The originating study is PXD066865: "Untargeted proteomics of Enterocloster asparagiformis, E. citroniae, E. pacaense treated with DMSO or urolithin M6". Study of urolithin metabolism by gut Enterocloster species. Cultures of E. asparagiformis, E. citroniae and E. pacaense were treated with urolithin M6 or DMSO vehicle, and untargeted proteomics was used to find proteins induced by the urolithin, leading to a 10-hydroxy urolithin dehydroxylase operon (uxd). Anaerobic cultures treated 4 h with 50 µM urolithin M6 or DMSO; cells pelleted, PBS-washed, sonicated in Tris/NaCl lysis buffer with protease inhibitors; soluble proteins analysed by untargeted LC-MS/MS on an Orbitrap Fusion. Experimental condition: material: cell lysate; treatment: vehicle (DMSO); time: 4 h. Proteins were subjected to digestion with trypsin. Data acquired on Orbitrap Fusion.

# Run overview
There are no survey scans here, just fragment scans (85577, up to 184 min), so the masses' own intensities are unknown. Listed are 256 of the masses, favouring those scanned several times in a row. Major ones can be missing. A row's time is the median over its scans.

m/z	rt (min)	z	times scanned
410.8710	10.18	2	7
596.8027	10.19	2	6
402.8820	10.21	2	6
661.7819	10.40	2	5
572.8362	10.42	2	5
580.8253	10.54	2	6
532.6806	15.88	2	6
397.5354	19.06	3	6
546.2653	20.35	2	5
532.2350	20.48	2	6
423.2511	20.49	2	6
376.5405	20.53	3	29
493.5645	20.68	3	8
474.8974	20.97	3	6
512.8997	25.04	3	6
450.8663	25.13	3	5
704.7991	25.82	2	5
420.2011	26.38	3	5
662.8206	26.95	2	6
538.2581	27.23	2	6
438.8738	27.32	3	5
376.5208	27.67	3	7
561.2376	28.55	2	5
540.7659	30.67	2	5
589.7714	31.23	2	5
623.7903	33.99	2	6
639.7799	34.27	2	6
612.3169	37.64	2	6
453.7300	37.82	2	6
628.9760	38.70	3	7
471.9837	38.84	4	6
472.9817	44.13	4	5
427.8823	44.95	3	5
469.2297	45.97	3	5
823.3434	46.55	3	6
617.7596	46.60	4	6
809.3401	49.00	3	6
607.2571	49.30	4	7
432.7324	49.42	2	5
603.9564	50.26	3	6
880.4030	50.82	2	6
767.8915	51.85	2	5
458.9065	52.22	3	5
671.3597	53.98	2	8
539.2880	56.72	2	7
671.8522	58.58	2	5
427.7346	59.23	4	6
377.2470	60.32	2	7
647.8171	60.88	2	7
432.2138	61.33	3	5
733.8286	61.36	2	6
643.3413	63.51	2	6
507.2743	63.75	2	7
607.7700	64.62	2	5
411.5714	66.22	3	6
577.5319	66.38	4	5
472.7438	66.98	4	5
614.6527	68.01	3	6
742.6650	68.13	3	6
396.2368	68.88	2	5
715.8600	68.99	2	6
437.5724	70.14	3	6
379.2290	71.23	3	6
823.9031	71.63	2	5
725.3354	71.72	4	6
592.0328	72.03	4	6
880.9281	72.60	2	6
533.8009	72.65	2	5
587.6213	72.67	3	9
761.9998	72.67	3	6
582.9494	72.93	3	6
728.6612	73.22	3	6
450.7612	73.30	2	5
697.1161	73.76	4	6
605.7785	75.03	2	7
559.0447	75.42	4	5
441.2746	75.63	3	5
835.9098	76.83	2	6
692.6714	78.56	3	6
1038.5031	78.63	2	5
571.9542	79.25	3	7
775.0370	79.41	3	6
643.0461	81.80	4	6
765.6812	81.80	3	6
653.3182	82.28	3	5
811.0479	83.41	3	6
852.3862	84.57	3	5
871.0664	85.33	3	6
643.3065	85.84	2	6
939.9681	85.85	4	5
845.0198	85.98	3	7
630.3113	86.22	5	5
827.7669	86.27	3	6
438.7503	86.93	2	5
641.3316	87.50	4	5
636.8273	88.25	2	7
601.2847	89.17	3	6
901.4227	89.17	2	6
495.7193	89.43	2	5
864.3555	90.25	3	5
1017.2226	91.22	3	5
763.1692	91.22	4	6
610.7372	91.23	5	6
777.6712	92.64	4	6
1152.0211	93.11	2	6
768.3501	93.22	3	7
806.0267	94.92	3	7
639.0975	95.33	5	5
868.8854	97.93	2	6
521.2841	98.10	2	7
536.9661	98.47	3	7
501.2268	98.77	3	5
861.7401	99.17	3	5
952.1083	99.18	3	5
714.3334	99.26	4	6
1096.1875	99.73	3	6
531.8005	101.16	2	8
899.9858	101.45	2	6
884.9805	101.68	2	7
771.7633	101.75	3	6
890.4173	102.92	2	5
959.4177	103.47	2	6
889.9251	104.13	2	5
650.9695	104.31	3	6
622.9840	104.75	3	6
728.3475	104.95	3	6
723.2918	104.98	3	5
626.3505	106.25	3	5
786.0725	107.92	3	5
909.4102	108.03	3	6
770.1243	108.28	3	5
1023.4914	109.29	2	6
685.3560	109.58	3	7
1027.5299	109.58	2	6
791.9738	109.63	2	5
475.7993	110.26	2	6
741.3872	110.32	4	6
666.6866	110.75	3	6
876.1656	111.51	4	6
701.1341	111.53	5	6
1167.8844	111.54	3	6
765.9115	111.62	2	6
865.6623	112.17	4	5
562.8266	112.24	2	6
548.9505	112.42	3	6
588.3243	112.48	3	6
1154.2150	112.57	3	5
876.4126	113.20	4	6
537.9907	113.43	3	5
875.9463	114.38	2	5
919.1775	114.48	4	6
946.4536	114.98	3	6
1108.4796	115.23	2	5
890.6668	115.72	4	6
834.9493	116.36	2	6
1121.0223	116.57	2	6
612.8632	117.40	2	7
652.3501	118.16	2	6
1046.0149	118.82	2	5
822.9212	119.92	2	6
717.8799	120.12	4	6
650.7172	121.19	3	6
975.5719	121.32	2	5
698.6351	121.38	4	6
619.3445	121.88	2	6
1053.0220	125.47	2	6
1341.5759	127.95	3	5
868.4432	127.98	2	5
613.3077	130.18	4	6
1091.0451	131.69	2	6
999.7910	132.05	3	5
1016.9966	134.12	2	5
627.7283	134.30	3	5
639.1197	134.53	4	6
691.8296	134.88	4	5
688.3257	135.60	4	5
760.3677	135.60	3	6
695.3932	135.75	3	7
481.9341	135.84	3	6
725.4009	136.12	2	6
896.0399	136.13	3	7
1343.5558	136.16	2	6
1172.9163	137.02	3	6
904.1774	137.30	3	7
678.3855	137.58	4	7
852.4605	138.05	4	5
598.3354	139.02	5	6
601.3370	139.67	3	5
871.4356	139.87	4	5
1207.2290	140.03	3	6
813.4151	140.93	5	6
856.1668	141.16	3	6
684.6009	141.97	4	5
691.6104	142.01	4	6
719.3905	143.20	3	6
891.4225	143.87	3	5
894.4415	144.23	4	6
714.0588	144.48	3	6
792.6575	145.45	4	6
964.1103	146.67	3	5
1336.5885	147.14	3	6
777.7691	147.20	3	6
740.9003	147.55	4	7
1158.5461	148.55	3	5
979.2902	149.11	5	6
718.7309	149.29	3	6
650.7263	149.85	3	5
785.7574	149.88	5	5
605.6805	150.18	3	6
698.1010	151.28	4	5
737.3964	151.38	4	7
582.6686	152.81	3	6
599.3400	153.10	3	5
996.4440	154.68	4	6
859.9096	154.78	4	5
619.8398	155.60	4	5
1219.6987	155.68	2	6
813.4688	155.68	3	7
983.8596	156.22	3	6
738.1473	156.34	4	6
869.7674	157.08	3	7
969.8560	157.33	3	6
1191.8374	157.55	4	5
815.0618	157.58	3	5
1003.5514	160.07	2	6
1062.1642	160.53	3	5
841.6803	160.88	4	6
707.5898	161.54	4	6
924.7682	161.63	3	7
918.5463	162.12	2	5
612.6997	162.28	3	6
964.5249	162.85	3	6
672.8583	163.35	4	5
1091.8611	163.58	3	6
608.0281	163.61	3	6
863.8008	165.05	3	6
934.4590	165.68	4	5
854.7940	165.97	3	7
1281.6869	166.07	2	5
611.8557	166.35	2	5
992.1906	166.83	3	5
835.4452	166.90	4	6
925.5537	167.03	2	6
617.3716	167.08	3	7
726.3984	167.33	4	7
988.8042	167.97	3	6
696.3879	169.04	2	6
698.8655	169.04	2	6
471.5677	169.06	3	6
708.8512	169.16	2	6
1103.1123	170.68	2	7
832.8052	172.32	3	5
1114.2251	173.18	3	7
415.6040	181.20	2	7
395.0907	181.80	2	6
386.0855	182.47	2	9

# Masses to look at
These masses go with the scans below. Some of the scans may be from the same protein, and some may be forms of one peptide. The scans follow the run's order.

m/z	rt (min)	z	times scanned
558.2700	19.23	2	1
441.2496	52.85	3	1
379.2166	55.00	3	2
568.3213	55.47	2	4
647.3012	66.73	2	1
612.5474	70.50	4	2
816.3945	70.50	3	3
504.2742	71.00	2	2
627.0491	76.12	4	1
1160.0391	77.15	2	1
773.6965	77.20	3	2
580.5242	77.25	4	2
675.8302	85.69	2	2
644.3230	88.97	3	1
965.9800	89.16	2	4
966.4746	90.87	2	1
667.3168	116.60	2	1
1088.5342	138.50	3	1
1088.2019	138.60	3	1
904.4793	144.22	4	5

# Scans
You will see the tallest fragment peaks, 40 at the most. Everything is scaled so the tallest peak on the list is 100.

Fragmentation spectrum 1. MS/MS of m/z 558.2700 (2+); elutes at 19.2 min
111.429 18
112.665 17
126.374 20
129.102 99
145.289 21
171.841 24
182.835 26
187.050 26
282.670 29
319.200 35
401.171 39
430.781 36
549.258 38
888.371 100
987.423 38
Candidate peptides:
- KVSHDDDATK	0.99
Source protein: D-ribose ABC transporter substrate-binding protein (WMQ36_02005, A0ABV1D021, Enterocloster hominis)
Assigned peaks: 129.102 = y1-18, 319.200 = y3, 401.171 = y7^2, 549.258 = y5, 888.371 = y8, 987.423 = y9

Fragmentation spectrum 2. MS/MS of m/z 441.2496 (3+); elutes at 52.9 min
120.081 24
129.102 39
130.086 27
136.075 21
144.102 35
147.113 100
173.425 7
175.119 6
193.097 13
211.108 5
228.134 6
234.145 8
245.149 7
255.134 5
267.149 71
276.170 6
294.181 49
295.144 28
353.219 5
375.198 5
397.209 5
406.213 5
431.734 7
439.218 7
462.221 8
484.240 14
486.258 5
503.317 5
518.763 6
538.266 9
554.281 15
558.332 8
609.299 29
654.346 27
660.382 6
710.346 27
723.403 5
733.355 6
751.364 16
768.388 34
Candidate peptides:
- K[+58.0055]AVELGYEVKK	0.30
Source protein: D-ribose ABC transporter substrate-binding protein (WMQ36_02005, A0ABV1D021, Enterocloster hominis), if the peptide is right
Assigned peaks: 129.102 = y1-18, 130.086 = y1-17, 136.075 = imm. Y, 147.113 = y1, 486.258 = b4, 503.317 = y4, 723.403 = y6

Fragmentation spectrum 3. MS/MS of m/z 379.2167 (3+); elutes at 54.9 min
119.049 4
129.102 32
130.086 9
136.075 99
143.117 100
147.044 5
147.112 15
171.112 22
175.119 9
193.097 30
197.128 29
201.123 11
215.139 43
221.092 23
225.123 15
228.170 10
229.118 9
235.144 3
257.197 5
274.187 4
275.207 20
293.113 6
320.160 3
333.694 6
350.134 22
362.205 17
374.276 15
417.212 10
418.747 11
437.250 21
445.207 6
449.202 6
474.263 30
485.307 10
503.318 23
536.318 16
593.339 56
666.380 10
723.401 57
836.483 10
Candidate peptides:
- AVELGYEVKK	0.99
Source protein: D-ribose ABC transporter substrate-binding protein (WMQ36_02005, A0ABV1D021, Enterocloster hominis)
Assigned peaks: 129.102 = y1-18, 130.086 = y1-17, 136.075 = imm. Y, 143.117 = a2, 147.112 = y1, 171.112 = b2, 193.097 = internal-GY-28, 201.123 = internal-VE-28, 221.092 = internal-GY, 228.170 = internal-VK, 229.118 = internal-VE, 257.197 = y2-18, 275.207 = y2, 293.113 = internal-YE, 333.694 = y5^2, 350.134 = internal-GYE, 362.205 = y6^2, 374.276 = y3, 418.747 = y7^2, 449.202 = internal-GYEV, 474.263 = y8-18^2, 485.307 = y4-18, 503.318 = y4, 666.380 = y5, 723.401 = y6, 836.483 = y7

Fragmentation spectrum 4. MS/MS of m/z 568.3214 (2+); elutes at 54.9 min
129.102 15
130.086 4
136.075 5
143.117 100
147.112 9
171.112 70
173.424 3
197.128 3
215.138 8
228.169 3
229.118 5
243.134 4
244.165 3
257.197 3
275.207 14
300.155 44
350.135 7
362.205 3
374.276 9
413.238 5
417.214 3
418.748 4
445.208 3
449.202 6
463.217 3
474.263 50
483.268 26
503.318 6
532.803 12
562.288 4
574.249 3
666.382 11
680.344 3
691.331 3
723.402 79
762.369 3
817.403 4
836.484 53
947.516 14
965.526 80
Same neutral mass as scan 3, at another charge and at about the same time. The peaks in common include that scan's y2, y3, y4, y5, y6, y6^2, y7 and y7^2.
Candidate peptides:
- AVELGYEVKK	0.99
Source protein: D-ribose ABC transporter substrate-binding protein (WMQ36_02005, A0ABV1D021, Enterocloster hominis)
Assigned peaks: 129.102 = y1-18, 130.086 = y1-17, 136.075 = imm. Y, 143.117 = a2, 147.112 = y1, 171.112 = b2, 215.138 = internal-EL-28, 228.169 = internal-VK, 229.118 = internal-VE, 243.134 = internal-EL, 257.197 = y2-18, 275.207 = y2, 300.155 = b3, 350.135 = internal-GYE, 362.205 = y6^2, 374.276 = y3, 413.238 = b4, 418.748 = y7^2, 449.202 = internal-GYEV, 463.217 = internal-ELGY, 474.263 = y8-18^2, 483.268 = y8^2, 503.318 = y4, 532.803 = y9^2, 666.382 = y5, 723.402 = y6, 762.369 = b7, 836.484 = y7, 947.516 = y8-18, 965.526 = y8

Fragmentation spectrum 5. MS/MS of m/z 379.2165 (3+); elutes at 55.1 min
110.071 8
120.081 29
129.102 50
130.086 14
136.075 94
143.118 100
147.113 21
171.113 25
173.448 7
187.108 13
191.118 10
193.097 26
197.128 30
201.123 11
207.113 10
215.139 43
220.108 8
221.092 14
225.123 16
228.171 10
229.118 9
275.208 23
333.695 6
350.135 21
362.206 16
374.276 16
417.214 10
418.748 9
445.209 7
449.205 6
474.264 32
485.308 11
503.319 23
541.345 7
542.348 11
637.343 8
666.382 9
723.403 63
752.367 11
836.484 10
Same neutral mass as scan 4, at another charge and at about the same time. The peaks in common include scan 4's y2, y3, y4, y5, y6, y6^2, y7 and y7^2.
Candidate peptides:
- AVELGYEVKK	0.99
Source protein: D-ribose ABC transporter substrate-binding protein (WMQ36_02005, A0ABV1D021, Enterocloster hominis)
Assigned peaks: 129.102 = y1-18, 130.086 = y1-17, 136.075 = imm. Y, 143.118 = a2, 147.113 = y1, 171.113 = b2, 193.097 = internal-GY-28, 201.123 = internal-VE-28, 221.092 = internal-GY, 228.171 = internal-VK, 229.118 = internal-VE, 275.208 = y2, 333.695 = y5^2, 350.135 = internal-GYE, 362.206 = y6^2, 374.276 = y3, 418.748 = y7^2, 449.205 = internal-GYEV, 474.264 = y8-18^2, 485.308 = y4-18, 503.319 = y4, 666.382 = y5, 723.403 = y6, 836.484 = y7

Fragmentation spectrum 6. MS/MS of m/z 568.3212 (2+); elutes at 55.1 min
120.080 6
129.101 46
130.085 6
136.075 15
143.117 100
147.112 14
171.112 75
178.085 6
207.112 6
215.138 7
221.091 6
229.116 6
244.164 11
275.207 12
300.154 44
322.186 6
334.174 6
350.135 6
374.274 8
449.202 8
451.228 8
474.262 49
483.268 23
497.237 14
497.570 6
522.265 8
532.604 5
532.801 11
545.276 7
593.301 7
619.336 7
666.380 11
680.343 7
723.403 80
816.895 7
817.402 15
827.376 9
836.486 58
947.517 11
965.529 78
The same neutral mass as scan 5, at another charge and at about the same time. Shared peaks include that scan's b2, y1, y2, y3, y5, y6 and y7.
Candidate peptides:
- AVELGYEVKK	0.99
Source protein: D-ribose ABC transporter substrate-binding protein (WMQ36_02005, A0ABV1D021, Enterocloster hominis)
Assigned peaks: 129.101 = y1-18, 130.085 = y1-17, 136.075 = imm. Y, 143.117 = a2, 147.112 = y1, 171.112 = b2, 221.091 = internal-GY, 229.116 = internal-VE, 275.207 = y2, 300.154 = b3, 334.174 = internal-LGY, 350.135 = internal-GYE, 374.274 = y3, 449.202 = internal-GYEV, 474.262 = y8-18^2, 483.268 = y8^2, 532.801 = y9^2, 666.380 = y5, 723.403 = y6, 836.486 = y7, 947.517 = y8-18, 965.529 = y8

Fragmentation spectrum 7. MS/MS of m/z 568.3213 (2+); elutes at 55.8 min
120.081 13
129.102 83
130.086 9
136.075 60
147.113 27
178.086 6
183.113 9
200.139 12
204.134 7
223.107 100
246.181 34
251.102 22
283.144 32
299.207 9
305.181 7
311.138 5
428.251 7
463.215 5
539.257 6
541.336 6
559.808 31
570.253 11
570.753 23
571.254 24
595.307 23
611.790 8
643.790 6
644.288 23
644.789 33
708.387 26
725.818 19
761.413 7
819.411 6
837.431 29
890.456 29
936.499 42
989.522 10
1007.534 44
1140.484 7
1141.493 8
Candidate peptides:
- KAVELGYEVK	0.99
Source protein: D-ribose ABC transporter substrate-binding protein (WMQ36_02005, A0ABV1D021, Enterocloster hominis)
Assigned peaks: 129.102 = y1-18, 130.086 = y1-17, 136.075 = imm. Y, 147.113 = y1, 183.113 = b2-17, 200.139 = b2, 246.181 = y2, 299.207 = b3, 428.251 = b4, 463.215 = internal-ELGY, 541.336 = b5, 559.808 = prec-17^2, 595.307 = y5, 708.387 = y6, 761.413 = b7, 819.411 = y7-18, 837.431 = y7, 890.456 = b8, 936.499 = y8, 989.522 = b9, 1007.534 = y9

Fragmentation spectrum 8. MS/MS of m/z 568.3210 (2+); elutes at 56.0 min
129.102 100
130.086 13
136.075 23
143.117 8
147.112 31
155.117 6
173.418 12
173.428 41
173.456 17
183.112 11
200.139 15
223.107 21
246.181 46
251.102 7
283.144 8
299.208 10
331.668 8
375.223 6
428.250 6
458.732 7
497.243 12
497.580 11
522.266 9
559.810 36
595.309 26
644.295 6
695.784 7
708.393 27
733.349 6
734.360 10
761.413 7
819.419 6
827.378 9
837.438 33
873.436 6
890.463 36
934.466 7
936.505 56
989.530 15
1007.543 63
The same precursor as scan 7 and at about the same time. The peaks in common include scan 7's b9, y1, y2, y5, y6, y7, y8 and y9.
Candidate peptides:
- KAVELGYEVK	0.99
Source protein: D-ribose ABC transporter substrate-binding protein (WMQ36_02005, A0ABV1D021, Enterocloster hominis)
Assigned peaks: 129.102 = y1-18, 130.086 = y1-17, 136.075 = imm. Y, 147.112 = y1, 183.112 = b2-17, 200.139 = b2, 246.181 = y2, 299.208 = b3, 375.223 = y3, 428.250 = b4, 559.810 = prec-17^2, 595.309 = y5, 708.393 = y6, 761.413 = b7, 819.419 = y7-18, 837.438 = y7, 873.436 = b8-17, 890.463 = b8, 936.505 = y8, 989.530 = b9, 1007.543 = y9

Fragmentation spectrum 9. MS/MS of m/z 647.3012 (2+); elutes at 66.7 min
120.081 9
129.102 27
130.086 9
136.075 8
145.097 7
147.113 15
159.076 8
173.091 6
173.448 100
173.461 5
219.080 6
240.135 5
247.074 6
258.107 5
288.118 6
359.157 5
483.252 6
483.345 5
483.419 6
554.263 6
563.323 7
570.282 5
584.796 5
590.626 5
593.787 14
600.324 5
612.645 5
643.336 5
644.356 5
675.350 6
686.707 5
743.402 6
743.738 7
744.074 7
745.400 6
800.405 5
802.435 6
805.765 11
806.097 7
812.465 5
Candidate peptides: unknown

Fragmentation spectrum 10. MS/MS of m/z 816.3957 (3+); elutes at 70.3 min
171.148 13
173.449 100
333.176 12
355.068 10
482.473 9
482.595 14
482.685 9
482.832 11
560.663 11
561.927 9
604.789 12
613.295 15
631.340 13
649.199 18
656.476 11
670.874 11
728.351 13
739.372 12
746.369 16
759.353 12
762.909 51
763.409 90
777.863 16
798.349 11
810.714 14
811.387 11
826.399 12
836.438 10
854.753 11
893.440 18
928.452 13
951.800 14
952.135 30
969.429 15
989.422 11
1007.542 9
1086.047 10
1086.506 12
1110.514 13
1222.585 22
Candidate peptides:
- KVSHDDDATKQSELFDNAIADK	0.90
Source protein: D-ribose ABC transporter substrate-binding protein (WMQ36_02005, A0ABV1D021, Enterocloster hominis)
Assigned peaks: 333.176 = y3, 604.789 = b11-17^2, 613.295 = b11^2, 631.340 = y6, 728.351 = y7-18, 746.369 = y7, 777.863 = b14^2, 810.714 = prec-17^3, 893.440 = y8, 969.429 = b9, 1110.514 = y20^2, 1222.585 = y11

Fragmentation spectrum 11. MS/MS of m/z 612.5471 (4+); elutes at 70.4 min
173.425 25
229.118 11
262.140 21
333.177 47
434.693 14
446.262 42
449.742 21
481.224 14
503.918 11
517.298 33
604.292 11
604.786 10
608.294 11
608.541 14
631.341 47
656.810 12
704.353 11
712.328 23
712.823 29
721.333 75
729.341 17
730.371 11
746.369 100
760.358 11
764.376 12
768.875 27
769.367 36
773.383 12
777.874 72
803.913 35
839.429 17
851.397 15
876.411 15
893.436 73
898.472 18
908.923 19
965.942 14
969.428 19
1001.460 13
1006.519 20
The same neutral mass as scan 10, at another charge and at about the same time. The peaks in common include that scan's b9, b14^2, y3, y6, y7 and y8.
Candidate peptides:
- KVSHDDDATKQSELFDNAIADK	0.99
Source protein: D-ribose ABC transporter substrate-binding protein (WMQ36_02005, A0ABV1D021, Enterocloster hominis)
Assigned peaks: 262.140 = y2, 333.177 = y3, 434.693 = b8^2, 446.262 = y4, 481.224 = b13^3, 517.298 = y5, 604.292 = b11-18^2, 604.786 = b11-17^2, 608.294 = prec-17^4, 608.541 = prec-17^4 M+1, 631.341 = y6, 656.810 = b12^2, 712.328 = b13-18^2, 712.823 = b13-17^2, 721.333 = b13^2, 746.369 = y7, 768.875 = b14-18^2, 769.367 = b14-17^2, 777.874 = b14^2, 876.411 = y8-17, 893.436 = y8, 908.923 = b16^2, 965.942 = b17^2, 969.428 = b9, 1001.460 = b18^2, 1006.519 = y9

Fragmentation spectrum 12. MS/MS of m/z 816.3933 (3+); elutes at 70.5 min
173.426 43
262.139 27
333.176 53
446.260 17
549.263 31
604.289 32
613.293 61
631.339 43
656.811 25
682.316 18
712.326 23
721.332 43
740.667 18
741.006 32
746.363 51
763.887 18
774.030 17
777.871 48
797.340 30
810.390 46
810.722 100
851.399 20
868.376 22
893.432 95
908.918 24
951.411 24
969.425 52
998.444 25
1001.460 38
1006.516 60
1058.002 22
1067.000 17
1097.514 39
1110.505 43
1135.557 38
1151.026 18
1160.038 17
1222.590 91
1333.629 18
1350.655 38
Same neutral mass as scan 11, at another charge and at about the same time. Shared peaks include that scan's b18^2, y2, y3, y4, y6, y7, y8 and y9.
Candidate peptides:
- KVSHDDDATKQSELFDNAIADK	0.99
Source protein: D-ribose ABC transporter substrate-binding protein (WMQ36_02005, A0ABV1D021, Enterocloster hominis)
Assigned peaks: 262.139 = y2, 333.176 = y3, 446.260 = y4, 549.263 = b10^2, 604.289 = b11-18^2, 613.293 = b11^2, 631.339 = y6, 656.811 = b12^2, 682.316 = b6, 712.326 = b13-18^2, 721.332 = b13^2, 740.667 = y20^3, 741.006 = y20^3 M+1, 746.363 = y7, 777.871 = b14^2, 797.340 = b7, 810.390 = prec-18^3, 810.722 = prec-17^3, 851.399 = b15^2, 868.376 = b8, 893.432 = y8, 908.918 = b16^2, 951.411 = b9-18, 969.425 = b9, 1001.460 = b18^2, 1006.516 = y9, 1058.002 = b19^2, 1097.514 = b10, 1110.505 = y20^2, 1135.557 = y10, 1151.026 = b21^2, 1160.038 = y21^2, 1222.590 = y11, 1333.629 = y12-17, 1350.655 = y12

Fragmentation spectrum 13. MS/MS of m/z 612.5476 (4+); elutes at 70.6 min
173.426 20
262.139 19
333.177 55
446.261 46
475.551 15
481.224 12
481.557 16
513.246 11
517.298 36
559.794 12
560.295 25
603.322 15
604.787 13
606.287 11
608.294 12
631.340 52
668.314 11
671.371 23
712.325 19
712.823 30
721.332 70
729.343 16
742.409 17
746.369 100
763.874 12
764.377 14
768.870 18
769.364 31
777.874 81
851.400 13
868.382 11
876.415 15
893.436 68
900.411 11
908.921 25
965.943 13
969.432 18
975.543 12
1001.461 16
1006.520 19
The same precursor as scan 11 and at about the same time. Recurring here: scan 11's y2, y3, y4, y5, y6, y7, y8 and y9.
Candidate peptides:
- KVSHDDDATKQSELFDNAIADK	0.90
Source protein: D-ribose ABC transporter substrate-binding protein (WMQ36_02005, A0ABV1D021, Enterocloster hominis)
Assigned peaks: 262.139 = y2, 333.177 = y3, 446.261 = y4, 481.224 = b13^3, 481.557 = b13^3 M+1, 517.298 = y5, 604.787 = b11-17^2, 606.287 = b16^3, 608.294 = prec-17^4, 631.340 = y6, 712.325 = b13-18^2, 712.823 = b13-17^2, 721.332 = b13^2, 729.343 = b20^3, 746.369 = y7, 768.870 = b14-18^2, 769.364 = b14-17^2, 777.874 = b14^2, 851.400 = b15^2, 868.382 = b8, 876.415 = y8-17, 893.436 = y8, 900.411 = b16-17^2, 908.921 = b16^2, 965.943 = b17^2, 969.432 = b9, 1001.461 = b18^2, 1006.520 = y9

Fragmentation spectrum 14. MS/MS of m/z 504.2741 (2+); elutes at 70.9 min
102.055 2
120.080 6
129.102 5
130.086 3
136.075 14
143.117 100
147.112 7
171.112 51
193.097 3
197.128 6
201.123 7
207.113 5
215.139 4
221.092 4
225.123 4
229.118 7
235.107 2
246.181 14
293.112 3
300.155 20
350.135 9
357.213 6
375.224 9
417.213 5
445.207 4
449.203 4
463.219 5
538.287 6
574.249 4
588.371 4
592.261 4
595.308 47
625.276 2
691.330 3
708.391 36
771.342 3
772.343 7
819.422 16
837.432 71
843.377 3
Compared with scan 8, the neutral mass is about 128.09 Da lighter. Recurring here: that scan's y1, y2, y3, y5, y6 and y7. Shifted by that mass: that scan's b3 to 171.112 (b2 here), b4 to 300.155 (b3 here).
Candidate peptides:
- AVELGYEVK	0.99
Source protein: D-ribose ABC transporter substrate-binding protein (WMQ36_02005, A0ABV1D021, Enterocloster hominis)
Assigned peaks: 102.055 = imm. E, 129.102 = y1-18, 130.086 = y1-17, 136.075 = imm. Y, 143.117 = a2, 147.112 = y1, 171.112 = b2, 193.097 = internal-GY-28, 201.123 = internal-VE-28, 221.092 = internal-GY, 229.118 = internal-VE, 246.181 = y2, 293.112 = internal-YE, 300.155 = b3, 350.135 = internal-GYE, 357.213 = y3-18, 375.224 = y3, 449.203 = internal-GYEV, 463.219 = internal-ELGY, 538.287 = y4, 595.308 = y5, 708.391 = y6, 819.422 = y7-18, 837.432 = y7

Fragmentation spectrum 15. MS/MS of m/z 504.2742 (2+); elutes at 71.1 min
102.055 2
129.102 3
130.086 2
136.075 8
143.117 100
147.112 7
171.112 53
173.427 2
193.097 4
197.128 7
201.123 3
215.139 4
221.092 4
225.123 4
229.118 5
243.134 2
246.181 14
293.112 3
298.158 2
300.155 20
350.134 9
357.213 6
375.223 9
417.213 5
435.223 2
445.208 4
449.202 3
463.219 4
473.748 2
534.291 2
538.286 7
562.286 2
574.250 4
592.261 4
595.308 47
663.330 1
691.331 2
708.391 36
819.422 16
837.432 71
The same precursor as scan 14 and at about the same time. Shared peaks include that scan's b3, y1, y2, y3, y4, y5, y6 and y7.
Candidate peptides:
- AVELGYEVK	0.99
Source protein: D-ribose ABC transporter substrate-binding protein (WMQ36_02005, A0ABV1D021, Enterocloster hominis)
Assigned peaks: 102.055 = imm. E, 129.102 = y1-18, 130.086 = y1-17, 136.075 = imm. Y, 143.117 = a2, 147.112 = y1, 171.112 = b2, 193.097 = internal-GY-28, 201.123 = internal-VE-28, 215.139 = internal-EL-28, 221.092 = internal-GY, 225.123 = internal-EL-18, 229.118 = internal-VE, 243.134 = internal-EL, 246.181 = y2, 293.112 = internal-YE, 298.158 = y5^2, 300.155 = b3, 350.134 = internal-GYE, 357.213 = y3-18, 375.223 = y3, 449.202 = internal-GYEV, 463.219 = internal-ELGY, 538.286 = y4, 595.308 = y5, 708.391 = y6, 819.422 = y7-18, 837.432 = y7

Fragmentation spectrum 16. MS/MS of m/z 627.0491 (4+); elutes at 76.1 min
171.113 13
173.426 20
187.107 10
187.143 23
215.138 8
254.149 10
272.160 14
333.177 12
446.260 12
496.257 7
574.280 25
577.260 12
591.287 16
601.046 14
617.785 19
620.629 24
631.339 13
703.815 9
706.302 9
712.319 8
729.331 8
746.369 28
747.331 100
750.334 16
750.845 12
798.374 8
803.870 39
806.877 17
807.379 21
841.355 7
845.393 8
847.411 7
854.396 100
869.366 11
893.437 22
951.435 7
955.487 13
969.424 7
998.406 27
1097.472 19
Candidate peptides:
- K[+58.0055]VSHDDDATKQSELFDNAIADK	0.20
- KVSHDDDATK[+58.0055]QSELFDNAIADK	0.15
Source protein: D-ribose ABC transporter substrate-binding protein (WMQ36_02005, A0ABV1D021, Enterocloster hominis), if the peptide is right
Assigned peaks for the first candidate: 187.107 = b3^2, 333.177 = y3, 446.260 = y4, 631.339 = y6, 746.369 = y7, 750.334 = b13^2, 806.877 = b14^2, 807.379 = b14^2 M+1, 893.437 = y8

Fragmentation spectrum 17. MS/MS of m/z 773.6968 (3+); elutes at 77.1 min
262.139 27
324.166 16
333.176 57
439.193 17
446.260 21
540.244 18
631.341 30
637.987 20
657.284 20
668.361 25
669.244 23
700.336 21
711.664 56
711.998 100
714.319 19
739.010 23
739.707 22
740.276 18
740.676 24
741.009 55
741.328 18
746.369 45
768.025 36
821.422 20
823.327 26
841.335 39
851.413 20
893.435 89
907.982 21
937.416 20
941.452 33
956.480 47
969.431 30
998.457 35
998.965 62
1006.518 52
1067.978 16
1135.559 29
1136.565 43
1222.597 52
Relative to scan 12, this peptide measures about 128.09 Da lighter. Shared peaks include scan 12's y4, y6, y7, y8, y9, y10, y11 and y20^3. Shifted by that mass, divided by the ion's charge: scan 12's b7 to 669.244 (b6 here), b8 to 740.276 (b7 here), b9 to 841.335 (b8 here), b10 to 969.431 (b9 here), b13^2 to 657.284 (b12^2 here).
Candidate peptides:
- VSHDDDATKQSELFDNAIADK	0.99
Source protein: D-ribose ABC transporter substrate-binding protein (WMQ36_02005, A0ABV1D021, Enterocloster hominis)
Assigned peaks: 262.139 = y2, 324.166 = b3, 333.176 = y3, 439.193 = b4, 446.260 = y4, 540.244 = b10-18^2, 631.341 = y6, 657.284 = b12^2, 669.244 = b6, 711.664 = y19^3, 711.998 = y19^3 M+1, 740.276 = b7, 740.676 = y20^3, 741.009 = y20^3 M+1, 746.369 = y7, 768.025 = prec-17^3, 823.327 = b8-18, 841.335 = b8, 893.435 = y8, 937.416 = b17^2, 969.431 = b9, 998.457 = y18^2, 998.965 = y18^2 M+1, 1006.518 = y9, 1135.559 = y10, 1222.597 = y11

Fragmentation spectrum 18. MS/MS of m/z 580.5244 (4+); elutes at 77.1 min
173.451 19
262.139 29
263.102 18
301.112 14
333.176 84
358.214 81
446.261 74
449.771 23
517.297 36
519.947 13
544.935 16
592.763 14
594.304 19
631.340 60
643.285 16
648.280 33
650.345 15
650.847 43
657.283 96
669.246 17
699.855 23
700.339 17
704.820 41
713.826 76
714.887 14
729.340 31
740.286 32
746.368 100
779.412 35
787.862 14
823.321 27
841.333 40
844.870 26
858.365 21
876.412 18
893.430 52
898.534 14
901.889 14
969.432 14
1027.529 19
The same neutral mass as scan 17, in a different charge state and at about the same time. The peaks in common include scan 17's b9, b12^2, y2, y3, y4, y6, y7 and y8.
Candidate peptides:
- VSHDDDATKQSELFDNAIADK	0.99
Source protein: D-ribose ABC transporter substrate-binding protein (WMQ36_02005, A0ABV1D021, Enterocloster hominis)
Assigned peaks: 262.139 = y2, 263.102 = internal-FD, 301.112 = internal-DNA, 333.176 = y3, 446.261 = y4, 517.297 = y5, 592.763 = b11^2, 631.340 = y6, 648.280 = b12-18^2, 657.283 = b12^2, 669.246 = b6, 704.820 = b13-18^2, 713.826 = b13^2, 729.340 = y7-17, 740.286 = b7, 746.368 = y7, 823.321 = b8-18, 841.333 = b8, 844.870 = b15^2, 876.412 = y8-17, 893.430 = y8, 901.889 = b16^2, 969.432 = b9

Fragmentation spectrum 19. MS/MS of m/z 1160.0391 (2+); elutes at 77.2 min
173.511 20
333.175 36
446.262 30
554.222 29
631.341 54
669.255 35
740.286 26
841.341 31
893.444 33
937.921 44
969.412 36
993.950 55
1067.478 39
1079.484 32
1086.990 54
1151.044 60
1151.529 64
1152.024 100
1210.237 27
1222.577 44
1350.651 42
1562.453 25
The same neutral mass as scan 18, at another charge and at about the same time. Recurring here: that scan's b6, b7, b8, b9, y3, y4, y6 and y8.
Candidate peptides:
- VSHDDDATKQSELFDNAIADK	0.99
Source protein: D-ribose ABC transporter substrate-binding protein (WMQ36_02005, A0ABV1D021, Enterocloster hominis)
Assigned peaks: 333.175 = y3, 446.262 = y4, 554.222 = b5, 631.341 = y6, 669.255 = b6, 740.286 = b7, 841.341 = b8, 893.444 = y8, 969.412 = b9, 993.950 = b18^2, 1079.484 = b10-18, 1086.990 = b20^2, 1151.044 = prec-18^2, 1151.529 = prec-17^2, 1152.024 = prec-17^2 M+1, 1222.577 = y11, 1350.651 = y12

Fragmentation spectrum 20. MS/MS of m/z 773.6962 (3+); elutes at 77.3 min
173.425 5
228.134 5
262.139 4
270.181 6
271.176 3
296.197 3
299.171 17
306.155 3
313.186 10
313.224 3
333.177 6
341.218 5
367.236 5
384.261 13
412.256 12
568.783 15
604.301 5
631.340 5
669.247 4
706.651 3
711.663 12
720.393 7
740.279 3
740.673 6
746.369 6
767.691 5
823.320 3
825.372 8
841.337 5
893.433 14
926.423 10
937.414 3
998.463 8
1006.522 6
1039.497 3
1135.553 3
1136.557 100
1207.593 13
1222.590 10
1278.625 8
The same neutral mass as scan 18, in a different charge state and at about the same time. Shared peaks include scan 18's b6, b7, b8, y2, y3, y6, y7 and y8.
Candidate peptides:
- VSHDDDATKQSELFDNAIADK	0.99
Source protein: D-ribose ABC transporter substrate-binding protein (WMQ36_02005, A0ABV1D021, Enterocloster hominis)
Assigned peaks: 262.139 = y2, 299.171 = internal-NAI, 306.155 = b3-18, 333.177 = y3, 631.340 = y6, 669.247 = b6, 711.663 = y19^3, 740.279 = b7, 740.673 = y20^3, 746.369 = y7, 767.691 = prec-18^3, 823.320 = b8-18, 841.337 = b8, 893.433 = y8, 937.414 = b17^2, 998.463 = y18^2, 1006.522 = y9, 1135.553 = y10, 1222.590 = y11

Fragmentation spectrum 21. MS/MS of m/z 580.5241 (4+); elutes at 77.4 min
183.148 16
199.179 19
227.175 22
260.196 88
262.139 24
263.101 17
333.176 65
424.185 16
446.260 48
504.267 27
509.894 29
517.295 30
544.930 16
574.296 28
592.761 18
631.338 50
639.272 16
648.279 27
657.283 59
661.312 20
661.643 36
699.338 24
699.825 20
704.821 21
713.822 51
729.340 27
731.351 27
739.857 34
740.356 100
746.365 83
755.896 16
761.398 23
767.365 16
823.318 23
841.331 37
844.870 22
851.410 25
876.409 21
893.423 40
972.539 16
Same neutral mass as scan 20, in a different charge state and at about the same time. The peaks in common include scan 20's b8, y2, y3, y6 and y7.
Candidate peptides:
- VSHDDDATKQSELFDNAIADK	0.99
Source protein: D-ribose ABC transporter substrate-binding protein (WMQ36_02005, A0ABV1D021, Enterocloster hominis)
Assigned peaks: 262.139 = y2, 263.101 = internal-FD, 333.176 = y3, 446.260 = y4, 517.295 = y5, 592.761 = b11^2, 631.338 = y6, 648.279 = b12-18^2, 657.283 = b12^2, 704.821 = b13-18^2, 713.822 = b13^2, 729.340 = y7-17, 746.365 = y7, 823.318 = b8-18, 841.331 = b8, 844.870 = b15^2, 876.409 = y8-17

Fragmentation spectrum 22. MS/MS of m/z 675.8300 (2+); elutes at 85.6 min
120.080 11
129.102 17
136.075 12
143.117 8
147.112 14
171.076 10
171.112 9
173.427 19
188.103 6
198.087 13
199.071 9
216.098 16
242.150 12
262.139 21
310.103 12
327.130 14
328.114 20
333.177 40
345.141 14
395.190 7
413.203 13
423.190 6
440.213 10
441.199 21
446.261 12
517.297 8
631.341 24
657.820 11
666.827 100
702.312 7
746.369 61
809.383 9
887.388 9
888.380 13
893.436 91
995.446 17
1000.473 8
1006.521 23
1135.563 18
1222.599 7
Against scan 19, the neutral mass is about 968.42 Da lighter. Shared peaks include that scan's y3, y4, y6, y8 and y11.
Candidate peptides:
- QSELFDNAIADK	0.99
Source protein: D-ribose ABC transporter substrate-binding protein (WMQ36_02005, A0ABV1D021, Enterocloster hominis)
Assigned peaks: 120.080 = imm. F, 129.102 = y1-18, 147.112 = y1, 188.103 = a2, 198.087 = b2-18, 199.071 = b2-17, 216.098 = b2, 262.139 = y2, 327.130 = b3-18, 328.114 = b3-17, 333.177 = y3, 345.141 = b3, 440.213 = b4-18, 441.199 = b4-17, 446.261 = y4, 517.297 = y5, 631.341 = y6, 666.827 = prec-18^2, 702.312 = b6-18, 746.369 = y7, 887.388 = b8-18, 888.380 = b8-17, 893.436 = y8, 1000.473 = b9-18, 1006.521 = y9, 1135.563 = y10, 1222.599 = y11

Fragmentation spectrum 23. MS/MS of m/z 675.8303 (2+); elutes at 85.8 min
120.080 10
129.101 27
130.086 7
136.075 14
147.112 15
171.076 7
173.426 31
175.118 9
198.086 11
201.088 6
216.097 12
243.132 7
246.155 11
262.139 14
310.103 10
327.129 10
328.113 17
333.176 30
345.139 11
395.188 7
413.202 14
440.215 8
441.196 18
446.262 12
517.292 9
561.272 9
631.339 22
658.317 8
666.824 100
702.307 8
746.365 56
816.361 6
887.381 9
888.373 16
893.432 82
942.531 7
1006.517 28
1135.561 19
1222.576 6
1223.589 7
The same precursor as scan 22 and at about the same time. Recurring here: scan 22's y3, y4, y5, y6, y7, y8, y9 and y10.
Candidate peptides:
- QSELFDNAIADK	0.99
Source protein: D-ribose ABC transporter substrate-binding protein (WMQ36_02005, A0ABV1D021, Enterocloster hominis)
Assigned peaks: 120.080 = imm. F, 129.101 = y1-18, 130.086 = y1-17, 147.112 = y1, 198.086 = b2-18, 216.097 = b2, 243.132 = internal-EL, 262.139 = y2, 327.129 = b3-18, 328.113 = b3-17, 333.176 = y3, 345.139 = b3, 440.215 = b4-18, 441.196 = b4-17, 446.262 = y4, 517.292 = y5, 631.339 = y6, 666.824 = prec-18^2, 702.307 = b6-18, 746.365 = y7, 887.381 = b8-18, 888.373 = b8-17, 893.432 = y8, 1006.517 = y9, 1135.561 = y10

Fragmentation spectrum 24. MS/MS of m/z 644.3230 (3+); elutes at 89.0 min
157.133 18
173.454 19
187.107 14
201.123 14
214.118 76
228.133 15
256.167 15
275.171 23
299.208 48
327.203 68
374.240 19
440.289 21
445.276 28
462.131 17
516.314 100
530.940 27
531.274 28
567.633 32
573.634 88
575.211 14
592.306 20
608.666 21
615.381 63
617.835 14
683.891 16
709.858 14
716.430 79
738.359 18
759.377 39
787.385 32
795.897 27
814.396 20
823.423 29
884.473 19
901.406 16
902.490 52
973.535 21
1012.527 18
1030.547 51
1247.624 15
Candidate peptides:
- AAAIIC[+58.0055]DNAGADATVAAVQK	0.90
Source protein: D-ribose ABC transporter substrate-binding protein (WMQ36_02005, A0ABV1D021, Enterocloster hominis)
Assigned peaks: 201.123 = internal-TV, 214.118 = b3, 228.133 = internal-VQ, 256.167 = internal-AAI, 275.171 = y2, 299.208 = a4, 327.203 = b4, 374.240 = y3, 440.289 = b5, 445.276 = y4, 462.131 = internal-C[+58.0055]DNA, 516.314 = y5, 615.381 = y6, 716.430 = y7, 884.473 = y9-18, 901.406 = b9, 902.490 = y9, 973.535 = y10, 1030.547 = y11

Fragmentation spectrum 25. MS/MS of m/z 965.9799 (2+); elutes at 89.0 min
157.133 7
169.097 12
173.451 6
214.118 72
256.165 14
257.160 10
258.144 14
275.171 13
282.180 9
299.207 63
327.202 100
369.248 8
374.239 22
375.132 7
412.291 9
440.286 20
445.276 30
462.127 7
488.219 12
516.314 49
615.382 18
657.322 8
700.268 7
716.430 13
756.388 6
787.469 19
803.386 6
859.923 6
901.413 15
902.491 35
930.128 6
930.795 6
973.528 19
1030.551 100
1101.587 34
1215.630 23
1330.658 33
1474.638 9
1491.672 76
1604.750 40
Same neutral mass as scan 24, at another charge and at about the same time. Recurring here: scan 24's y3, y4, y5, y6, y7, y9, y10 and y11.
Candidate peptides:
- AAAIIC[+58.0055]DNAGADATVAAVQK	0.90
Source protein: D-ribose ABC transporter substrate-binding protein (WMQ36_02005, A0ABV1D021, Enterocloster hominis)
Assigned peaks: 214.118 = b3, 256.165 = internal-AAI, 257.160 = y2-18, 258.144 = y2-17, 275.171 = y2, 299.207 = a4, 327.202 = b4, 369.248 = internal-AAII, 374.239 = y3, 412.291 = a5, 440.286 = b5, 445.276 = y4, 462.127 = internal-C[+58.0055]DNA, 516.314 = y5, 615.382 = y6, 657.322 = y14-17^2, 716.430 = y7, 787.469 = y8, 901.413 = b9, 902.491 = y9, 973.528 = y10, 1030.551 = y11, 1101.587 = y12, 1215.630 = y13, 1330.658 = y14, 1474.638 = y15-17, 1491.672 = y15, 1604.750 = y16

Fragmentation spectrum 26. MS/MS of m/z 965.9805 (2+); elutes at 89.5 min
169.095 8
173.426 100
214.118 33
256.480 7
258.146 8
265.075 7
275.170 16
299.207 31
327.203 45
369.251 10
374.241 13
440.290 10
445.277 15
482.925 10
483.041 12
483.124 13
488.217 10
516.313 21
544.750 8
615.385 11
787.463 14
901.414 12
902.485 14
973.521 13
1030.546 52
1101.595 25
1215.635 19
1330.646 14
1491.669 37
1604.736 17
Same neutral mass as scan 24, in a different charge state. Shared peaks include scan 24's y2, y3, y4, y5, y6, y9, y10 and y11.
Candidate peptides:
- AAAIIC[+58.0055]DNAGADATVAAVQK	0.90
Source protein: D-ribose ABC transporter substrate-binding protein (WMQ36_02005, A0ABV1D021, Enterocloster hominis)
Assigned peaks: 214.118 = b3, 258.146 = y2-17, 275.170 = y2, 299.207 = a4, 327.203 = b4, 369.251 = internal-AAII, 374.241 = y3, 440.290 = b5, 445.277 = y4, 516.313 = y5, 615.385 = y6, 787.463 = y8, 901.414 = b9, 902.485 = y9, 973.521 = y10, 1030.546 = y11, 1101.595 = y12, 1215.635 = y13, 1330.646 = y14, 1491.669 = y15, 1604.736 = y16

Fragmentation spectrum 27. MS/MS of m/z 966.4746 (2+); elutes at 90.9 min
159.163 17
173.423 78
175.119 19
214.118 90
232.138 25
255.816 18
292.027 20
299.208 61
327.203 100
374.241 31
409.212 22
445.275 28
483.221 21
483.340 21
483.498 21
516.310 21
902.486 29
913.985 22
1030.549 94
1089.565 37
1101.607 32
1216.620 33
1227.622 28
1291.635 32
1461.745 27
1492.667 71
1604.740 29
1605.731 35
Against scan 24, the neutral mass is about 0.99 Da heavier. Shared peaks include scan 24's b3, b4, y3, y4, y5, y9 and y11.
Candidate peptides:
- AAAIIC[+58.0055]DN[+0.9840]AGADATVAAVQK	0.90
Source protein: D-ribose ABC transporter substrate-binding protein (WMQ36_02005, A0ABV1D021, Enterocloster hominis)
Assigned peaks: 214.118 = b3, 299.208 = a4, 327.203 = b4, 374.241 = y3, 445.275 = y4, 516.310 = y5, 902.486 = y9, 1030.549 = y11, 1101.607 = y12, 1216.620 = y13, 1492.667 = y15, 1605.731 = y16

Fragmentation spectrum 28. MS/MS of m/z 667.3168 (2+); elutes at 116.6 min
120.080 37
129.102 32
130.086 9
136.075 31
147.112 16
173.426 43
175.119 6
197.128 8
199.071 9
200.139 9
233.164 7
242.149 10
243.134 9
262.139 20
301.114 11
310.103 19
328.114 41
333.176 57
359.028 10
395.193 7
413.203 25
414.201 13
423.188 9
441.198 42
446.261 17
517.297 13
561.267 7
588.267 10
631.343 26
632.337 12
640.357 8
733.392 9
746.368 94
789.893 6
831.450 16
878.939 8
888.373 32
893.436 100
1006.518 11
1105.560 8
Compared with scan 22, the neutral mass is about 17.03 Da lighter. Recurring here: that scan's y2, y3, y4, y5, y6, y7, y8 and y9. Shifted by that mass: scan 22's b2 to 199.071, b3 to 328.114.
Candidate peptides:
- [-17.0265]-QSELFDNAIADK	0.99
Source protein: D-ribose ABC transporter substrate-binding protein (WMQ36_02005, A0ABV1D021, Enterocloster hominis)
Assigned peaks: 120.080 = imm. F, 129.102 = y1-18, 130.086 = y1-17, 147.112 = y1, 199.071 = b2, 243.134 = internal-EL, 262.139 = y2, 301.114 = internal-DNA, 310.103 = b3-18, 328.114 = b3, 333.176 = y3, 413.203 = a4, 414.201 = internal-DNAI, 423.188 = b4-18, 441.198 = b4, 446.261 = y4, 517.297 = y5, 588.267 = b5, 631.343 = y6, 746.368 = y7, 888.373 = b8, 893.436 = y8, 1006.518 = y9

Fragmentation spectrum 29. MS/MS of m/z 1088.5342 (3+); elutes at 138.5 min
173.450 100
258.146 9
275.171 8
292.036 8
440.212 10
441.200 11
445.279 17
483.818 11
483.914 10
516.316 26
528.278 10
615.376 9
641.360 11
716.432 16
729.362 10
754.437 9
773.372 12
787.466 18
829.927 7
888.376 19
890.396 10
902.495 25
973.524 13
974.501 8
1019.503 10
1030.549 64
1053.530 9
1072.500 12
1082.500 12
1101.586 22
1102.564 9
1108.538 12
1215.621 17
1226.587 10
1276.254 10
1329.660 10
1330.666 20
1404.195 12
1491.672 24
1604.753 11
Candidate peptides:
- QSELFDNAIADKAAAIIC[+58.0055]DNAGADATVAAVQK at M+1	0.90
Source protein: D-ribose ABC transporter substrate-binding protein (WMQ36_02005, A0ABV1D021, Enterocloster hominis)
Assigned peaks: 258.146 = y2-17, 275.171 = y2, 440.212 = b4-18, 441.200 = b4-17, 445.279 = y4, 516.316 = y5, 615.376 = y6, 716.432 = y7, 729.362 = b14-17^2, 773.372 = b15^2, 787.466 = y8, 829.927 = b16^2, 888.376 = b8-17, 902.495 = y9, 973.524 = y10, 1030.549 = y11, 1072.500 = b10-17, 1101.586 = y12, 1215.621 = y13, 1329.660 = y27^2, 1330.666 = y14, 1491.672 = y15, 1604.753 = y16

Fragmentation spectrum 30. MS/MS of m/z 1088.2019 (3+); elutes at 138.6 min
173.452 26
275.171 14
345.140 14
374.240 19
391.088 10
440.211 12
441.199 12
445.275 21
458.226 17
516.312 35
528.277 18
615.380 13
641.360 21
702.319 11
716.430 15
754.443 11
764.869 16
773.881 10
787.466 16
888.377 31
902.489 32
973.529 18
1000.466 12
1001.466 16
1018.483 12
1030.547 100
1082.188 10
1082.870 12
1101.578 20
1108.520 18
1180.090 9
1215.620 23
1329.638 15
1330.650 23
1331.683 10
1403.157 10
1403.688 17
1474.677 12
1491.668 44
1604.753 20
Relative to scan 24, the neutral mass is about 1331.64 Da heavier. Shared peaks include that scan's y3, y4, y5, y6, y7, y9, y10 and y11.
Candidate peptides:
- QSELFDNAIADKAAAIIC[+58.0055]DNAGADATVAAVQK	0.90
Source protein: D-ribose ABC transporter substrate-binding protein (WMQ36_02005, A0ABV1D021, Enterocloster hominis)
Assigned peaks: 275.171 = y2, 345.140 = b3, 374.240 = y3, 391.088 = internal-C[+58.0055]DN, 440.211 = b4-18, 441.199 = b4-17, 445.275 = y4, 458.226 = b4, 516.312 = y5, 615.380 = y6, 716.430 = y7, 764.869 = b15-17^2, 787.466 = y8, 888.377 = b8-17, 902.489 = y9, 973.529 = y10, 1000.466 = b9-18, 1001.466 = b9-17, 1018.483 = b9, 1030.547 = y11, 1082.188 = prec-18^3, 1101.578 = y12, 1108.520 = b21-17^2, 1215.620 = y13, 1329.638 = y27^2, 1330.650 = y14, 1403.688 = b13, 1491.668 = y15, 1604.753 = y16

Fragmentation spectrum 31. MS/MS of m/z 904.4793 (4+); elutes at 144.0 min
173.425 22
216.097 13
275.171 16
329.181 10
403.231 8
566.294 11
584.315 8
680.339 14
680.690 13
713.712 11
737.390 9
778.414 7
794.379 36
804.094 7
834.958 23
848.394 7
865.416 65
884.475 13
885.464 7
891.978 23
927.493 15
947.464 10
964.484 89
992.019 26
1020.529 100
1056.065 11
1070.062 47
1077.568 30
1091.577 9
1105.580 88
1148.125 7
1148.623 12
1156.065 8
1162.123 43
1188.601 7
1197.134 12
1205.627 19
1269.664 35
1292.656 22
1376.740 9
Candidate peptides:
- ARDAGIPTFLIDREINAEGVAISQIVANNYQGAK	0.99
Source protein: D-ribose ABC transporter substrate-binding protein (WMQ36_02005, A0ABV1D021, Enterocloster hominis)
Assigned peaks: 216.097 = internal-SQ, 275.171 = y3, 329.181 = internal-ISQ, 403.231 = y4, 566.294 = y5, 584.315 = b6, 680.339 = y6, 680.690 = b19^3, 713.712 = b20^3, 737.390 = b21^3, 778.414 = b14^2, 794.379 = y7, 804.094 = b23^3, 834.958 = b15^2, 848.394 = y8-17, 865.416 = y8, 884.475 = b25^3, 891.978 = b16^2, 927.493 = b17^2, 947.464 = y9-17, 964.484 = y9, 992.019 = b18^2, 1020.529 = b19^2, 1070.062 = b20^2, 1077.568 = y10, 1091.577 = y31^3, 1105.580 = b21^2, 1162.123 = b22^2, 1188.601 = y11-17, 1197.134 = b23-17^2, 1205.627 = y11, 1269.664 = b24^2, 1292.656 = y12

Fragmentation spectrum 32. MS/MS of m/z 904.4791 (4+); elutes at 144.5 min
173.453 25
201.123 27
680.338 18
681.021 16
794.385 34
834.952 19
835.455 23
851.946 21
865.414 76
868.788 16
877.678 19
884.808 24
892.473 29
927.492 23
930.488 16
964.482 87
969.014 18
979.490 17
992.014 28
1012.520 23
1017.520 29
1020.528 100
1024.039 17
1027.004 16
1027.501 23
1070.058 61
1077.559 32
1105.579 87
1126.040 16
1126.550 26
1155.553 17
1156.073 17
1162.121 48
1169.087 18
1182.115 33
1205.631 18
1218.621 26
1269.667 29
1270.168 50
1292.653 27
The same precursor as scan 31. Shared peaks include scan 31's b24^2, y6, y7, y8, y9, y10, y11 and y12.
Candidate peptides:
- ARDAGIPTFLIDREINAEGVAISQIVANNYQGAK	0.90
Source protein: D-ribose ABC transporter substrate-binding protein (WMQ36_02005, A0ABV1D021, Enterocloster hominis)
Assigned peaks: 201.123 = y2-17, 680.338 = y6, 794.385 = y7, 834.952 = b15^2, 835.455 = b15^2 M+1, 865.414 = y8, 927.492 = b17^2, 964.482 = y9, 992.014 = b18^2, 1020.528 = b19^2, 1070.058 = b20^2, 1077.559 = y10, 1105.579 = b21^2, 1162.121 = b22^2, 1205.631 = y11, 1269.667 = b24^2, 1270.168 = b24^2 M+1, 1292.653 = y12

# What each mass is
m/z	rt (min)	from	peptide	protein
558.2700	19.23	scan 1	KVSHDDDATK	D-ribose ABC transporter substrate-binding protein (A0ABV1D021)
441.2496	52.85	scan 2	K[+58.0055]AVELGYEVKK (only a guess)	D-ribose ABC transporter substrate-binding protein (A0ABV1D021), if the peptide is right
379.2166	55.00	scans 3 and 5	AVELGYEVKK	D-ribose ABC transporter substrate-binding protein (A0ABV1D021)
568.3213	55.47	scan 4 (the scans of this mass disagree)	AVELGYEVKK	D-ribose ABC transporter substrate-binding protein (A0ABV1D021)
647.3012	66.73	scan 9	unlabelled	-
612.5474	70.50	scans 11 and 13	KVSHDDDATKQSELFDNAIADK	D-ribose ABC transporter substrate-binding protein (A0ABV1D021)
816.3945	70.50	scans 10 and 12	KVSHDDDATKQSELFDNAIADK	D-ribose ABC transporter substrate-binding protein (A0ABV1D021)
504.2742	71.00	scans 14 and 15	AVELGYEVK	D-ribose ABC transporter substrate-binding protein (A0ABV1D021)
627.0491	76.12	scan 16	K[+58.0055]VSHDDDATKQSELFDNAIADK (only a guess)	D-ribose ABC transporter substrate-binding protein (A0ABV1D021), if the peptide is right
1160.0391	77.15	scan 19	VSHDDDATKQSELFDNAIADK	D-ribose ABC transporter substrate-binding protein (A0ABV1D021)
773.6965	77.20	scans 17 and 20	VSHDDDATKQSELFDNAIADK	D-ribose ABC transporter substrate-binding protein (A0ABV1D021)
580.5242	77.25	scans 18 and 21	VSHDDDATKQSELFDNAIADK	D-ribose ABC transporter substrate-binding protein (A0ABV1D021)
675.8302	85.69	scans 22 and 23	QSELFDNAIADK	D-ribose ABC transporter substrate-binding protein (A0ABV1D021)
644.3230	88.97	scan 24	AAAIIC[+58.0055]DNAGADATVAAVQK	D-ribose ABC transporter substrate-binding protein (A0ABV1D021)
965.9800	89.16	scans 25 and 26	AAAIIC[+58.0055]DNAGADATVAAVQK	D-ribose ABC transporter substrate-binding protein (A0ABV1D021)
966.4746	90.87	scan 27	AAAIIC[+58.0055]DN[+0.9840]AGADATVAAVQK	D-ribose ABC transporter substrate-binding protein (A0ABV1D021)
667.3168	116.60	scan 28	[-17.0265]-QSELFDNAIADK	D-ribose ABC transporter substrate-binding protein (A0ABV1D021)
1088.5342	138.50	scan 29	QSELFDNAIADKAAAIIC[+58.0055]DNAGADATVAAVQK at M+1	D-ribose ABC transporter substrate-binding protein (A0ABV1D021)
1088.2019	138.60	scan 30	QSELFDNAIADKAAAIIC[+58.0055]DNAGADATVAAVQK	D-ribose ABC transporter substrate-binding protein (A0ABV1D021)
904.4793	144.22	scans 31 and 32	ARDAGIPTFLIDREINAEGVAISQIVANNYQGAK	D-ribose ABC transporter substrate-binding protein (A0ABV1D021)

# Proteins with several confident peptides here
- Scans 1, 3, 4, 5, 6, 7, 8, 10, 11, 12, 13, 14, 15, 17, 18, 19, 20, 21, 22, 23, 24, 25, 26, 27, 28, 29, 30, 31 and 32: 10 peptides of D-ribose ABC transporter substrate-binding protein (WMQ36_02005, A0ABV1D021, Enterocloster hominis). These scans cover residues 99-184 of its 360 residues. Scans 2 and 16 may belong here too.